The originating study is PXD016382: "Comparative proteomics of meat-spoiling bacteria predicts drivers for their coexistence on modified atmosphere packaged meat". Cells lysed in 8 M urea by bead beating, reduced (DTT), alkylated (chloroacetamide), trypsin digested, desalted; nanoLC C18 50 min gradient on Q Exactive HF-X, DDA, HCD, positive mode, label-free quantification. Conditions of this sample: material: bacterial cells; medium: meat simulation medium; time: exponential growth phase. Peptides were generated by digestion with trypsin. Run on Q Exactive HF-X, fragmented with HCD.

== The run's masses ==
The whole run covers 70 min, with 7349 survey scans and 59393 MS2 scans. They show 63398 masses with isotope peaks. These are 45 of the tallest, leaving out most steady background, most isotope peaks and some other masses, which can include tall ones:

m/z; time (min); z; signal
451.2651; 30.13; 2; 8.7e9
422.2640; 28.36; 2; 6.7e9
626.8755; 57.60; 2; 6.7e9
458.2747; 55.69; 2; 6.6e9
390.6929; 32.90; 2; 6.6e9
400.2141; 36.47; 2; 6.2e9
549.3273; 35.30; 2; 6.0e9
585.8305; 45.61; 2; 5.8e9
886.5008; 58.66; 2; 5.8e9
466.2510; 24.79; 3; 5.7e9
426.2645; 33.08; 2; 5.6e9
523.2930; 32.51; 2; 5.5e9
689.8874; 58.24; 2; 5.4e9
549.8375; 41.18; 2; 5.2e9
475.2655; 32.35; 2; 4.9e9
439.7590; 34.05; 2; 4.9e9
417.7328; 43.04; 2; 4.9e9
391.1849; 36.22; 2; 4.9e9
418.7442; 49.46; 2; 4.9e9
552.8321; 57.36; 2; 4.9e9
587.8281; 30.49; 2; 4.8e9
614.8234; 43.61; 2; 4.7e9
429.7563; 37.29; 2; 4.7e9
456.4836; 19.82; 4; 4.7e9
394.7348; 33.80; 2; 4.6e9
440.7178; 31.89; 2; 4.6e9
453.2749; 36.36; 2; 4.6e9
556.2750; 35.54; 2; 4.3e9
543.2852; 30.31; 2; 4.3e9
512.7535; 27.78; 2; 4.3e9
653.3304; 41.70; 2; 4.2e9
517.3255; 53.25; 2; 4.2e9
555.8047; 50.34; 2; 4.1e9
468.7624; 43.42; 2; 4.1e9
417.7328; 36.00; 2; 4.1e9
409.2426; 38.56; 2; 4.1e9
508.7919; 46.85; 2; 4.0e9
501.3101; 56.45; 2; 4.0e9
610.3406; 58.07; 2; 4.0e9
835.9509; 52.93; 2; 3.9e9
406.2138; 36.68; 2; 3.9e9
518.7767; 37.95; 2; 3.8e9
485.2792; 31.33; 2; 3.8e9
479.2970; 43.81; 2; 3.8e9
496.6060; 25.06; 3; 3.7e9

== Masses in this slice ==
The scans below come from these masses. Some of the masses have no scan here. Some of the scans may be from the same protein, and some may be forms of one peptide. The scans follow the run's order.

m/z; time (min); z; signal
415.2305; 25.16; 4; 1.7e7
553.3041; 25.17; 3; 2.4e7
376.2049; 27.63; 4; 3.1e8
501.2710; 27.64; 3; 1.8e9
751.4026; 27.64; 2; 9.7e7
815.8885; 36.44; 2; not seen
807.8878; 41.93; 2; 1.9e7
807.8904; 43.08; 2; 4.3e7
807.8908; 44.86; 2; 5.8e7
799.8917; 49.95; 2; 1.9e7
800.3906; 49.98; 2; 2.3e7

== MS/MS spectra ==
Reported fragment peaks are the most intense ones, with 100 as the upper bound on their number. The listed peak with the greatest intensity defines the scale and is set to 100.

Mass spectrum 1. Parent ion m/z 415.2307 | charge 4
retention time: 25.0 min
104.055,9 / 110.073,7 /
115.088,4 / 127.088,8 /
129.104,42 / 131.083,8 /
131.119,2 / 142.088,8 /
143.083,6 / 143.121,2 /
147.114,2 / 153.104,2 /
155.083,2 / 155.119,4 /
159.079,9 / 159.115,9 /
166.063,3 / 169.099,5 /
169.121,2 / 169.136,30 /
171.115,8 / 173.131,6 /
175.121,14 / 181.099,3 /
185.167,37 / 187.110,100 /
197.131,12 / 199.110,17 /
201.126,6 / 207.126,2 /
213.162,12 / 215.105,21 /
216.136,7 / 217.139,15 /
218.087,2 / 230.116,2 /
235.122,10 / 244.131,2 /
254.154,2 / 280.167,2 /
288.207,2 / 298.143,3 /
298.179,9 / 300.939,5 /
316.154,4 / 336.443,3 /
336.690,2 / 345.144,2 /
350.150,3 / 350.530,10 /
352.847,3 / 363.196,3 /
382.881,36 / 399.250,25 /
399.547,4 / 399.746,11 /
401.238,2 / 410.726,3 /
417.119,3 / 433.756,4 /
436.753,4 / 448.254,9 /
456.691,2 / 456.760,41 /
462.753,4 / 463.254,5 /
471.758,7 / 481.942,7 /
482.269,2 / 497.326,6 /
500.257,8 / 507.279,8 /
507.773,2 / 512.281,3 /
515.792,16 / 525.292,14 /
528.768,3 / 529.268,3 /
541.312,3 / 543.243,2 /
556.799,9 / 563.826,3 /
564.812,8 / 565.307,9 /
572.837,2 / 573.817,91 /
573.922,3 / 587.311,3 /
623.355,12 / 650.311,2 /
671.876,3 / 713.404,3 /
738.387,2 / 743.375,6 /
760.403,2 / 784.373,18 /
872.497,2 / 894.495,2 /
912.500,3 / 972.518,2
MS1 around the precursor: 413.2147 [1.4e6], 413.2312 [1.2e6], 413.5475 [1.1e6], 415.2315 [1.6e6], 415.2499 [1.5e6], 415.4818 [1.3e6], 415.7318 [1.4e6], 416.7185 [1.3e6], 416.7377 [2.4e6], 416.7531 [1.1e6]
Peak labels: 175.121 [y1]; 497.326 [y4]; 399.250 [y7++]; 912.500 [y8]; 456.760 [y8++]; 525.292 [y9++]; 350.530 [y9+++]; 573.817 [y10++]; 382.881 [y10+++]; 623.355 [y11++]; 671.876 [y12++]; 448.254 [y12+++]; 336.443 [y12++++]; 481.942 [y13+++]; 215.105 [b2]; 316.154 [b3]; 512.281 [b5]; 894.495 [y8-H2O]; 564.812 [y10-H2O++]; 565.307 [y10-NH3++]; 713.404 [y13-H2O++]; 298.143 [b3-H2O]; 187.110 [a2]; 410.726 [prec-H2O++++]; 169.136 [internal-PV-CO]; 171.115 [internal-TP-CO]; 173.131 [internal-VT-CO]; 181.099 [internal-TP-H2O]; 197.131 [internal-PV]; 199.110 [internal-TP]; 201.126 [internal-VT]; 207.126 [internal-PH-CO]; 235.122 [internal-PH]; 280.167 [internal-VTP-H2O]; 298.179 [internal-VTP]; 350.150 [internal-PHN[+0.9840]]; 650.311 [internal-PHN[+0.9840]GSR]; 110.073 [immonium H]; 336.690 [y12++++ M+1]
Rank 1: DVTPVPHN[+0.9840]GSRPPKR [0.98]
Protein: Small ribosomal subunit protein uS11 (rpsK, A0A9Q3XSY7)

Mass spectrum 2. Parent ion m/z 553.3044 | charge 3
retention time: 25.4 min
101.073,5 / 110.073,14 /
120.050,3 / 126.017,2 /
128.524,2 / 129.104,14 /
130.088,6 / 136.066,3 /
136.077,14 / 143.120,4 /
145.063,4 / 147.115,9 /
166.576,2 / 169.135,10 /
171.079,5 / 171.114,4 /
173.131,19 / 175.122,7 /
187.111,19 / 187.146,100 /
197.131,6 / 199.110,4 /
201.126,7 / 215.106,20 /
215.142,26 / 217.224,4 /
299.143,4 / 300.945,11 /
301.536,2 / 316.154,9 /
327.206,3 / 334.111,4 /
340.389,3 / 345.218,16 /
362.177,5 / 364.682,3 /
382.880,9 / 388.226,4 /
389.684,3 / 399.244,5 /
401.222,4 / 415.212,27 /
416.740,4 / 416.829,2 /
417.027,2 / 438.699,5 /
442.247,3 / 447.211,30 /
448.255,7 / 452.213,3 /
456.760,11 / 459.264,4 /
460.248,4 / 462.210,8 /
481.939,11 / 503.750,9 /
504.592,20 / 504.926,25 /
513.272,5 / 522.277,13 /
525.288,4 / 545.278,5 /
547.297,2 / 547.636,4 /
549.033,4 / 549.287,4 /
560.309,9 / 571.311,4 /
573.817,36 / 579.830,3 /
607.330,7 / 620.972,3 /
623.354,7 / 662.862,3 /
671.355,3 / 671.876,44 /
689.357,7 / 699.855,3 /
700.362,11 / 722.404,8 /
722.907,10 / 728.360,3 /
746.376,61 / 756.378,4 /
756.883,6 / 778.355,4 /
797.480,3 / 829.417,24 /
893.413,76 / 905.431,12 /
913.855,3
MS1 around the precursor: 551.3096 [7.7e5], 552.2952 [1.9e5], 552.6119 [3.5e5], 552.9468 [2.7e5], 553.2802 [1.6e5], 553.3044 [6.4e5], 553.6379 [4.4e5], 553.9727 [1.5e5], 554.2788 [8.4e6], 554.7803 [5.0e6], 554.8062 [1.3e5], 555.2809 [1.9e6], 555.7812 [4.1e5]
Same neutral mass as scan 1, at another charge and at about the same time. Shared peaks include that scan's y1, y7++, y8++, y9++, y10++, y11++, y12++ and y13+++.
Peak labels: 175.122 [y1]; 797.480 [y7]; 399.244 [y7++]; 456.760 [y8++]; 525.288 [y9++]; 573.817 [y10++]; 623.354 [y11++]; 671.876 [y12++]; 722.404 [y13++]; 481.939 [y13+++]; 215.106 [b2]; 316.154 [b3]; 746.376 [b7]; 448.255 [y8-NH3++]; 662.862 [y12-H2O++]; 187.111 [a2]; 547.297 [prec-H2O+++]; 547.636 [prec-NH3+++]; 110.073 [immonium H]; 722.907 [y13++ M+1]
Rank 1: DVTPVPHN[+0.9840]GSRPPKR [0.98]
Protein: Small ribosomal subunit protein uS11 (rpsK, A0A9Q3XSY7)

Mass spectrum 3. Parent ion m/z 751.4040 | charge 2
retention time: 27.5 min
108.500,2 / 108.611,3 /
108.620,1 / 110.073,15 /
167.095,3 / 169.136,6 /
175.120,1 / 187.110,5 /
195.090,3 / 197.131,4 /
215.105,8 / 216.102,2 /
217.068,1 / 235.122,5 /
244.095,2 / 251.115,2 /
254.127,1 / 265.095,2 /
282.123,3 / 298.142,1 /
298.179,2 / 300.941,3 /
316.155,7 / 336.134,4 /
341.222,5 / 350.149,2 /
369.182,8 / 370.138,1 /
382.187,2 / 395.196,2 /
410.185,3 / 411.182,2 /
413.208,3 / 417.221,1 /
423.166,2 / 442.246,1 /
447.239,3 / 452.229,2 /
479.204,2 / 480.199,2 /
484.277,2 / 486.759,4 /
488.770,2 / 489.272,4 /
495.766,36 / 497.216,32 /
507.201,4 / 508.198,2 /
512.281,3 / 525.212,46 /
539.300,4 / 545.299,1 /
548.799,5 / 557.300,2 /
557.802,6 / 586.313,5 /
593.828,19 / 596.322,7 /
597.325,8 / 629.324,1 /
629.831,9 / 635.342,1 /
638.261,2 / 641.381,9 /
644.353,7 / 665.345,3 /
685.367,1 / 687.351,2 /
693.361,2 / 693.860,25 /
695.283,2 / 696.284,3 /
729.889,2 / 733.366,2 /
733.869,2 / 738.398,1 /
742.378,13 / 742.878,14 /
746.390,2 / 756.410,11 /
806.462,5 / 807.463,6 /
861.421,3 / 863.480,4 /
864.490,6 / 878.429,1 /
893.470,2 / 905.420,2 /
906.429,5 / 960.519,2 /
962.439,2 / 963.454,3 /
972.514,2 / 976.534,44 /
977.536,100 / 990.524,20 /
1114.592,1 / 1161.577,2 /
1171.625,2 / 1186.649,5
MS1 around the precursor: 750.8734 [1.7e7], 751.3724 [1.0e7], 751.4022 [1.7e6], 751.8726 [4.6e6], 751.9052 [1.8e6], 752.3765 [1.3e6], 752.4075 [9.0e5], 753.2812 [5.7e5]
Against scan 2, this peptide measures about 156.10 Da lighter. Shared peaks include that scan's b2, b3 and b7. Moved by the same mass, divided by the ion's charge: that scan's y7 to 641.381 (y6 here), y9++ to 447.239 (y8++ here), y10++ to 495.766 (y9++ here), y11++ to 545.299 (y10++ here), y12++ to 593.828 (y11++ here).
Peak labels: 341.222 [y3]; 641.381 [y6]; 756.410 [y7]; 893.470 [y8]; 447.239 [y8++]; 990.524 [y9]; 495.766 [y9++]; 545.299 [y10++]; 1186.649 [y11]; 593.828 [y11++]; 644.353 [y12++]; 215.105 [b2]; 316.155 [b3]; 413.208 [b4]; 512.281 [b5]; 746.390 [b7]; 861.421 [b8]; 1161.577 [b11]; 738.398 [y7-H2O]; 972.514 [y9-H2O]; 486.759 [y9-H2O++]; 635.342 [y12-H2O++]; 685.367 [y13-NH3++]; 298.142 [b3-H2O]; 395.196 [b4-H2O]; 187.110 [a2]; 298.179 [internal-VTP]; 350.149 [internal-PHN[+0.9840]]; 110.073 [immonium H]
Rank 1: DVTPVPHN[+0.9840]GSRPPK [0.99]
Protein: Small ribosomal subunit protein uS11 (rpsK, A0A9Q3XSY7)

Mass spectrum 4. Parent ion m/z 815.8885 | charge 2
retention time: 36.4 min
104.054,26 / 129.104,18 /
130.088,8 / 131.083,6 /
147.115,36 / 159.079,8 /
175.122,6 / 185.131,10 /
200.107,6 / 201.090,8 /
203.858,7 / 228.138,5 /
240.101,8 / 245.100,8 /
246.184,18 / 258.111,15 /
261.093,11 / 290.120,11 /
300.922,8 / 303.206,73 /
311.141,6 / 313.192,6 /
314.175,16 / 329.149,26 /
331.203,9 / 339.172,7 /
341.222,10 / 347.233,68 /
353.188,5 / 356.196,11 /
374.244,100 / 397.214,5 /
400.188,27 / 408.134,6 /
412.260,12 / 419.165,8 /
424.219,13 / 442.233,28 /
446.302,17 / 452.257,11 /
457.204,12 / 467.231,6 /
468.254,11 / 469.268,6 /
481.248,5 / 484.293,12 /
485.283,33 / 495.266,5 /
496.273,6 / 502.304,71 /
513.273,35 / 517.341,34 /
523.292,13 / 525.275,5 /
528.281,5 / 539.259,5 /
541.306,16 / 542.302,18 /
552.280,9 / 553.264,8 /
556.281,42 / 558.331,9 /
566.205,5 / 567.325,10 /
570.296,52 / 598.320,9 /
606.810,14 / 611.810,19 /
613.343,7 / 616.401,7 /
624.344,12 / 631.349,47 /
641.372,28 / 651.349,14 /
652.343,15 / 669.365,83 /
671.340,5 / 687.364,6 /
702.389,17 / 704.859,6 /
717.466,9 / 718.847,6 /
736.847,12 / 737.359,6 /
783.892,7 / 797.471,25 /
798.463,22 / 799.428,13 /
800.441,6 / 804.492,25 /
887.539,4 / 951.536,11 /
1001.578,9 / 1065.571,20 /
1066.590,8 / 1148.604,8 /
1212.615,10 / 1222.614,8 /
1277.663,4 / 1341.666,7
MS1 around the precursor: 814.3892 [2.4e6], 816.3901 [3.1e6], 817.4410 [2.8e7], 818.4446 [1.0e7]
Peak labels: 147.115 [y1]; 246.184 [y2]; 347.233 [y3]; 446.302 [y4]; 517.341 [y5]; 717.466 [y7]; 804.492 [y8]; 951.536 [y9]; 1065.571 [y10]; 1212.615 [y11]; 606.810 [y11++]; 1341.666 [y12]; 671.340 [y12++]; 736.847 [y13++]; 159.079 [b2]; 290.120 [b3]; 419.165 [b4]; 566.205 [b5]; 129.104 [y1-H2O]; 130.088 [y1-NH3]; 1001.578 [y10-CH4SO]; 1148.604 [y11-CH4SO]; 1277.663 [y12-CH4SO]; 131.083 [a2]; 783.892 [prec-CH4SO++]; 104.054 [immonium M]
Rank 1: SAMEM[+15.9949]NM[+15.9949]STVAVTVK [0.99]
Protein: Small ribosomal subunit protein uS11 (rpsK, A0A9Q3XSY7)

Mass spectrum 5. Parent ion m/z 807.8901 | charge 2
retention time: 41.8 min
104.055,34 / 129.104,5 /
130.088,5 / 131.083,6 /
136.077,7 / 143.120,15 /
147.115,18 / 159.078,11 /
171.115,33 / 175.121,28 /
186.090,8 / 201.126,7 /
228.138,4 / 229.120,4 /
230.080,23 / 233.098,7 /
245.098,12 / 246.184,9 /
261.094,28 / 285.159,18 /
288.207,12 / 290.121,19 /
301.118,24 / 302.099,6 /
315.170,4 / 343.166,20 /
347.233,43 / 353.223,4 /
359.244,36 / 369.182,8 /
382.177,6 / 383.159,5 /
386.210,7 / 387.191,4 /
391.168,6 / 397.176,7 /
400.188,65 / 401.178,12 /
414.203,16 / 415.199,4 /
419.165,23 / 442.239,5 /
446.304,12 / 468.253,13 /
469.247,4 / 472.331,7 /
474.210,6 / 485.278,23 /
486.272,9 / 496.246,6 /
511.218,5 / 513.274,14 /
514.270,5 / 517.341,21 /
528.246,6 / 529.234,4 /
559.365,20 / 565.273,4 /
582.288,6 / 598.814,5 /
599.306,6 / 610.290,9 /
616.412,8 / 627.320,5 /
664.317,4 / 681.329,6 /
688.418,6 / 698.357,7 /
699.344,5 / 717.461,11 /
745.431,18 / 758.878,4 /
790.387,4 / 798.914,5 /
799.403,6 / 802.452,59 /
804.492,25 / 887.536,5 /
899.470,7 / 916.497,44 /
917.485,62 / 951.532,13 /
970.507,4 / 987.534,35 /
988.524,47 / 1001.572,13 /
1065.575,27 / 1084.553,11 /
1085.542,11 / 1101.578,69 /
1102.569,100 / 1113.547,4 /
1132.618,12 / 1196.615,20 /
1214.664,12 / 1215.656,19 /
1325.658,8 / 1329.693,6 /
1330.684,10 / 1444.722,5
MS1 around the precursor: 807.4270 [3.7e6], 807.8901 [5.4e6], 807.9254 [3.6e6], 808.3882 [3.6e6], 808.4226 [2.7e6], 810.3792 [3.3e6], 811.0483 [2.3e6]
Against scan 4, the neutral mass is about 16.00 Da lighter. The peaks in common include that scan's y2, y3, y4, y5, y7, y8, y9 and y10. Shifted by that mass, divided by the ion's charge: scan 4's y11 to 1196.615, y11++ to 598.814, y12 to 1325.658.
Peak labels: 147.115 [y1]; 246.184 [y2]; 347.233 [y3]; 446.304 [y4]; 517.341 [y5]; 616.412 [y6]; 717.461 [y7]; 804.492 [y8]; 951.532 [y9]; 1065.575 [y10]; 1196.615 [y11]; 598.814 [y11++]; 1325.658 [y12]; 159.078 [b2]; 290.121 [b3]; 419.165 [b4]; 129.104 [y1-H2O]; 130.088 [y1-NH3]; 887.536 [y9-CH4SO]; 1001.572 [y10-CH4SO]; 1132.618 [y11-CH4SO]; 131.083 [a2]; 391.168 [a4]; 104.055 [immonium M]
Rank 1: SAMEMNM[+15.9949]STVAVTVK [0.99]
Protein: Small ribosomal subunit protein uS11 (rpsK, A0A9Q3XSY7)

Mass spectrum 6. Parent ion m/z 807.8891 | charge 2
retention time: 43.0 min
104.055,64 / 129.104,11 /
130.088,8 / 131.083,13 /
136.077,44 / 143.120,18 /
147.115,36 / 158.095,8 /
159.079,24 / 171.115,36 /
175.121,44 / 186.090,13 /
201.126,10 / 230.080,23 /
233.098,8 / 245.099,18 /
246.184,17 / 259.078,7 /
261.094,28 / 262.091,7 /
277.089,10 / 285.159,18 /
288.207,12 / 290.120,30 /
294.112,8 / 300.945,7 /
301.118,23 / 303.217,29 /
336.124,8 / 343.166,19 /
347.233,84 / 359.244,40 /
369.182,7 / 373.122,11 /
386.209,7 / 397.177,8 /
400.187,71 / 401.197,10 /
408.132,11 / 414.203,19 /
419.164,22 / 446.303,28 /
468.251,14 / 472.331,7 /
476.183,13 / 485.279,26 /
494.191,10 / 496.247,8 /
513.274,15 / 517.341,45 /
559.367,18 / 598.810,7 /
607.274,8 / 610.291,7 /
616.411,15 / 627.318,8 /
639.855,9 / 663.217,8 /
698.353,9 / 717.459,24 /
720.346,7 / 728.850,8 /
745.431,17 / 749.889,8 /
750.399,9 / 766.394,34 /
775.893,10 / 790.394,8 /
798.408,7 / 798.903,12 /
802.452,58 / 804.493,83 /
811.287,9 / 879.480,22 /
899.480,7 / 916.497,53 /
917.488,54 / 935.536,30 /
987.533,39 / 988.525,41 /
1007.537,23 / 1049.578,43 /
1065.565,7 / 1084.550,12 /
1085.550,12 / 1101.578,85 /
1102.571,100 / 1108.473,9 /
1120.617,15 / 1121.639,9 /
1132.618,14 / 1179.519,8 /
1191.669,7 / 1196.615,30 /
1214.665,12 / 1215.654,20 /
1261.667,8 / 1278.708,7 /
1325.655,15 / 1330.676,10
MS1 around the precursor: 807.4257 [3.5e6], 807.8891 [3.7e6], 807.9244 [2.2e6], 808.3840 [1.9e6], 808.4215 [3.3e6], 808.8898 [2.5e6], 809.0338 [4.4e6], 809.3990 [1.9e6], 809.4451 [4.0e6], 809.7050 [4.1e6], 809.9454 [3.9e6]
The same precursor as scan 5. A modification may sit on another residue here, which would move the fragments between the two sites. The peaks in common include that scan's y4, y5, y6, y7, y8, y11, y11++ and y12.
Peak labels: 147.115 [y1]; 246.184 [y2]; 347.233 [y3]; 446.303 [y4]; 517.341 [y5]; 616.411 [y6]; 717.459 [y7]; 804.493 [y8]; 935.536 [y9]; 1049.578 [y10]; 1196.615 [y11]; 598.810 [y11++]; 1325.655 [y12]; 728.850 [y13++]; 159.079 [b2]; 290.120 [b3]; 419.164 [b4]; 811.287 [b7]; 129.104 [y1-H2O]; 130.088 [y1-NH3]; 1132.618 [y11-CH4SO]; 1261.667 [y12-CH4SO]; 720.346 [y13-NH3++]; 663.217 [b6-NH3]; 131.083 [a2]; 775.893 [prec-CH4SO++]; 408.132 [internal-MEM[+15.9949]]; 104.055 [immonium M]
Rank 1: SAMEM[+15.9949]NMSTVAVTVK [0.99]
Protein: Small ribosomal subunit protein uS11 (rpsK, A0A9Q3XSY7)

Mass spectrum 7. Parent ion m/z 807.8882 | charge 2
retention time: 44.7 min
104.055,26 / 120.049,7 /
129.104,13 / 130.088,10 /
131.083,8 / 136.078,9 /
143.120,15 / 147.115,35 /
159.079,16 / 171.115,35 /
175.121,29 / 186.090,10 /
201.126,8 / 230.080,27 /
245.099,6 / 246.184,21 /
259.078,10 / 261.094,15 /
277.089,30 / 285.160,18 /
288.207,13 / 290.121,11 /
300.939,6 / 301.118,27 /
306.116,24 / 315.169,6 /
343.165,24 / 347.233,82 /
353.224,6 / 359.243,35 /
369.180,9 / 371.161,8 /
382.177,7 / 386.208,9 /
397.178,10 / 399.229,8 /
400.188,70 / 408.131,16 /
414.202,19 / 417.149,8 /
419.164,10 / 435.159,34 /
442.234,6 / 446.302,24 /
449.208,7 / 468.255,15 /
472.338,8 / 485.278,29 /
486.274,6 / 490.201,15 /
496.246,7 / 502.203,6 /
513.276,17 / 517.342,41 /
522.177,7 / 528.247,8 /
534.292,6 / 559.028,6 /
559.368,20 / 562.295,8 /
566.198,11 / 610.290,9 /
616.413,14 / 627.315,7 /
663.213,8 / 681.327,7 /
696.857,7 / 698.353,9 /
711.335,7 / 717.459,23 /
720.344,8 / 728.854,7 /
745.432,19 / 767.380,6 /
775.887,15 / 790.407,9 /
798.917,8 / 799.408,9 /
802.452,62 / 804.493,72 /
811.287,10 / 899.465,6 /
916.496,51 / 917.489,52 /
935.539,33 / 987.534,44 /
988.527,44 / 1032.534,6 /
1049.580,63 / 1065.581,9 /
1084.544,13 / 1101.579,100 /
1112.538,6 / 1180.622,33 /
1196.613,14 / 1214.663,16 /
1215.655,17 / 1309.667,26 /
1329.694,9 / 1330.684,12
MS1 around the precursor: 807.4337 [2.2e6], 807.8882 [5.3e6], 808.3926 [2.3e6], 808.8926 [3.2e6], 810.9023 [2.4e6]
Same precursor as scan 6, but 2 min later. A modification may sit on another residue here, which would move the fragments between the two sites. The peaks in common include that scan's y4, y5, y6, y7, y8, y9, y10 and y13++.
Peak labels: 147.115 [y1]; 246.184 [y2]; 347.233 [y3]; 446.302 [y4]; 517.342 [y5]; 616.413 [y6]; 717.459 [y7]; 804.493 [y8]; 935.539 [y9]; 1049.580 [y10]; 1180.622 [y11]; 1309.667 [y12]; 728.854 [y13++]; 159.079 [b2]; 306.116 [b3]; 435.159 [b4]; 566.198 [b5]; 811.287 [b7]; 129.104 [y1-H2O]; 130.088 [y1-NH3]; 696.857 [y13-CH4SO++]; 720.344 [y13-NH3++]; 371.161 [b4-CH4SO]; 417.149 [b4-H2O]; 502.203 [b5-CH4SO]; 131.083 [a2]; 775.887 [prec-CH4SO++]; 408.131 [internal-M[+15.9949]EM]; 522.177 [internal-M[+15.9949]EMN]; 104.055 [immonium M]
Rank 1: SAM[+15.9949]EMNMSTVAVTVK [0.99]
Protein: Small ribosomal subunit protein uS11 (rpsK, A0A9Q3XSY7)

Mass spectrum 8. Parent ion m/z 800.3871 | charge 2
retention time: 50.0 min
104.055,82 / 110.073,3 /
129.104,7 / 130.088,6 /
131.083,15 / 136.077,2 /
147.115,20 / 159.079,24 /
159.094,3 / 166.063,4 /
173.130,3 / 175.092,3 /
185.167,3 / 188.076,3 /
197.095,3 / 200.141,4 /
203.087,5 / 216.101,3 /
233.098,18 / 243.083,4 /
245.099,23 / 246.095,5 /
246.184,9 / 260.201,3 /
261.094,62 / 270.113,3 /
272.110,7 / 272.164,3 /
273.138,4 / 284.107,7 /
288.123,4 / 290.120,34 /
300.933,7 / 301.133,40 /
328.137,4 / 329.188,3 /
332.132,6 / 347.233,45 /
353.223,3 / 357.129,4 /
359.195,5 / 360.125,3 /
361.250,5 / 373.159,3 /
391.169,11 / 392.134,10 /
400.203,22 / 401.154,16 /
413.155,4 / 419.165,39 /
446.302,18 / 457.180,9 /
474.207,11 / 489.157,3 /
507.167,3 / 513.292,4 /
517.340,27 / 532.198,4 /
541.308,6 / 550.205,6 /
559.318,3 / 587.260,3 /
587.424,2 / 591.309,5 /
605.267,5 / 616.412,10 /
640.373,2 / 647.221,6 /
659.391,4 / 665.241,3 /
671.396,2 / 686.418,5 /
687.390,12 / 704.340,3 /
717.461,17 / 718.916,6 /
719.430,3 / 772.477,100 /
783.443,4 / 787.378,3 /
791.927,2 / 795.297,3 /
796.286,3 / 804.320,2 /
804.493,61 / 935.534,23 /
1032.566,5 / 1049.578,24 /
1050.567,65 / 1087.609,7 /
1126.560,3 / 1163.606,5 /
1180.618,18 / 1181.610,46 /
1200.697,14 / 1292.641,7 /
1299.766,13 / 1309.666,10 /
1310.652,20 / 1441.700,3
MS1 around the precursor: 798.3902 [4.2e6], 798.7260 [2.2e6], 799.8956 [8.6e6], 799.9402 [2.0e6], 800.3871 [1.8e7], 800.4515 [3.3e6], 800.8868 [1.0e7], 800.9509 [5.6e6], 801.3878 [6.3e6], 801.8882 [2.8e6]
Compared with scan 7, the neutral mass is about 15.00 Da lighter. The peaks in common include scan 7's y2, y3, y4, y5, y6, y7, y8 and y9. Moved by the same mass: scan 7's b7 to 796.286.
Peak labels: 147.115 [y1]; 246.184 [y2]; 347.233 [y3]; 446.302 [y4]; 517.340 [y5]; 616.412 [y6]; 717.461 [y7]; 804.493 [y8]; 935.534 [y9]; 1050.567 [y10]; 1181.610 [y11]; 591.309 [y11++]; 1310.652 [y12]; 1441.700 [y13]; 159.079 [b2]; 290.120 [b3]; 419.165 [b4]; 550.205 [b5]; 665.241 [b6]; 796.286 [b7]; 129.104 [y1-H2O]; 130.088 [y1-NH3]; 1163.606 [y11-H2O]; 1292.641 [y12-H2O]; 272.110 [b3-H2O]; 401.154 [b4-H2O]; 532.198 [b5-H2O]; 647.221 [b6-H2O]; 131.083 [a2]; 391.169 [a4]; 175.092 [internal-AM-CO]; 203.087 [internal-AM]; 233.098 [internal-ME-CO]; 243.083 [internal-ME-H2O]; 261.094 [internal-ME]; 272.164 [internal-TVA]; 332.132 [internal-AME]; 359.195 [internal-STVA]; 392.134 [internal-MEM]; 507.167 [internal-MEMN[+0.9840]]; 104.055 [immonium M]
Rank 1: SAMEMN[+0.9840]MSTVAVTVK [0.99]
Protein: Small ribosomal subunit protein uS11 (rpsK, A0A9Q3XSY7)

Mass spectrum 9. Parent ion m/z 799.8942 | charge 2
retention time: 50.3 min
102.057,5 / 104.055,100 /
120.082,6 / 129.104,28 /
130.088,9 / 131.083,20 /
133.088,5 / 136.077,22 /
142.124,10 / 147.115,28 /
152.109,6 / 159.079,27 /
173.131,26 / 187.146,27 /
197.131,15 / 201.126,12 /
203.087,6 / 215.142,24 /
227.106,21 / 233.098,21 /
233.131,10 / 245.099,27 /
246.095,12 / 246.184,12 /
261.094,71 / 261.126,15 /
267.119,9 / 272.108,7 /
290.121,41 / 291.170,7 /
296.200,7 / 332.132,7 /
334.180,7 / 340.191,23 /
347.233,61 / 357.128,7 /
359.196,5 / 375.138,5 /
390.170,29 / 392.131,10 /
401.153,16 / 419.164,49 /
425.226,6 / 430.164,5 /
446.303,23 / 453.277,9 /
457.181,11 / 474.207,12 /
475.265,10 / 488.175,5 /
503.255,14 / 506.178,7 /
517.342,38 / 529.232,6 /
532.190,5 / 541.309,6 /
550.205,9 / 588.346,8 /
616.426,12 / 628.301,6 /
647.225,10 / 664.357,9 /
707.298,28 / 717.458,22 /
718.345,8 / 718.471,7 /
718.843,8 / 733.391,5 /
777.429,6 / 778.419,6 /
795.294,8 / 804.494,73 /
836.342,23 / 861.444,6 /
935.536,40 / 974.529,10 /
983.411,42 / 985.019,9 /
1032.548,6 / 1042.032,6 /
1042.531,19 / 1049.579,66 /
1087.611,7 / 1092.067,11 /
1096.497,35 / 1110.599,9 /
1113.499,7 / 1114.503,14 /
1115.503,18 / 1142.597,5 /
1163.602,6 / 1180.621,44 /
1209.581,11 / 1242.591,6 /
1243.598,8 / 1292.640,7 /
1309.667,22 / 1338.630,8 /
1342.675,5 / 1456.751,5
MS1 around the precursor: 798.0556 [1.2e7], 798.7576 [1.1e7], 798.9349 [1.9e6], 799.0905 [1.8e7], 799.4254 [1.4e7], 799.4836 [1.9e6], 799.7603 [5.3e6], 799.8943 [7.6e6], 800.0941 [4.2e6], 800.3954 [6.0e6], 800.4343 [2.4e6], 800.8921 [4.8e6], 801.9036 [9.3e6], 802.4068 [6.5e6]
Relative to scan 8, the neutral mass is about 0.99 Da lighter. Recurring here: scan 8's y1, y2, y3, y4, y5, y7, y8 and y9. Shifted by that mass: scan 8's b7 to 795.294, y10 to 1049.579, y11 to 1180.621, y12 to 1309.667.
Peak labels: 147.115 [y1]; 246.184 [y2]; 347.233 [y3]; 446.303 [y4]; 517.342 [y5]; 717.458 [y7]; 804.494 [y8]; 935.536 [y9]; 1049.579 [y10]; 1180.621 [y11]; 1309.667 [y12]; 159.079 [b2]; 290.121 [b3]; 419.164 [b4]; 550.205 [b5]; 795.294 [b7]; 129.104 [y1-H2O]; 130.088 [y1-NH3]; 1032.548 [y10-NH3]; 1163.602 [y11-NH3]; 1292.640 [y12-NH3]; 272.108 [b3-H2O]; 401.153 [b4-H2O]; 647.225 [b6-NH3]; 131.083 [a2]; 173.131 [internal-TV-CO]; 201.126 [internal-TV]; 203.087 [internal-AM]; 233.098 [internal-ME-CO]; 246.095 [internal-MN]; 261.094 [internal-ME]; 332.132 [internal-AME]; 357.128 [internal-EMN-H2O]; 359.196 [internal-STVA]; 375.138 [internal-EMN]; 506.178 [internal-MEMN]; 102.057 [immonium E]; 104.055 [immonium M]
Rank 1: SAMEMNMSTVAVTVK [0.99]
Protein: Small ribosomal subunit protein uS11 (rpsK, A0A9Q3XSY7)

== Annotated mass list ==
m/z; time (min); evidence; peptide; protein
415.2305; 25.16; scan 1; DVTPVPHN[+0.9840]GSRPPKR; rpsK
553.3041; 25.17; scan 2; DVTPVPHN[+0.9840]GSRPPKR; rpsK
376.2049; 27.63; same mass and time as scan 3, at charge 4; DVTPVPHN[+0.9840]GSRPPK; rpsK
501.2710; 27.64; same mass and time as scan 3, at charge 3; DVTPVPHN[+0.9840]GSRPPK; rpsK
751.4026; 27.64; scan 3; DVTPVPHN[+0.9840]GSRPPK; rpsK
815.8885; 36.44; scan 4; SAMEM[+15.9949]NM[+15.9949]STVAVTVK; rpsK
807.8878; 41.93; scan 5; SAMEMNM[+15.9949]STVAVTVK; rpsK
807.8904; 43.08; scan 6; SAMEM[+15.9949]NMSTVAVTVK; rpsK
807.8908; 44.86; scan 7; SAM[+15.9949]EMNMSTVAVTVK; rpsK
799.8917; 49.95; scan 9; SAMEMNMSTVAVTVK; rpsK
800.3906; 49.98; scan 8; SAMEMN[+0.9840]MSTVAVTVK; rpsK

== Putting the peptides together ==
- Scans 1, 2, 3, 4, 5, 6, 7, 8 and 9: 3 peptides of Small ribosomal subunit protein uS11 (rpsK, A0A9Q3XSY7). These scans cover residues 72-86 and 111-125 of its 128 residues.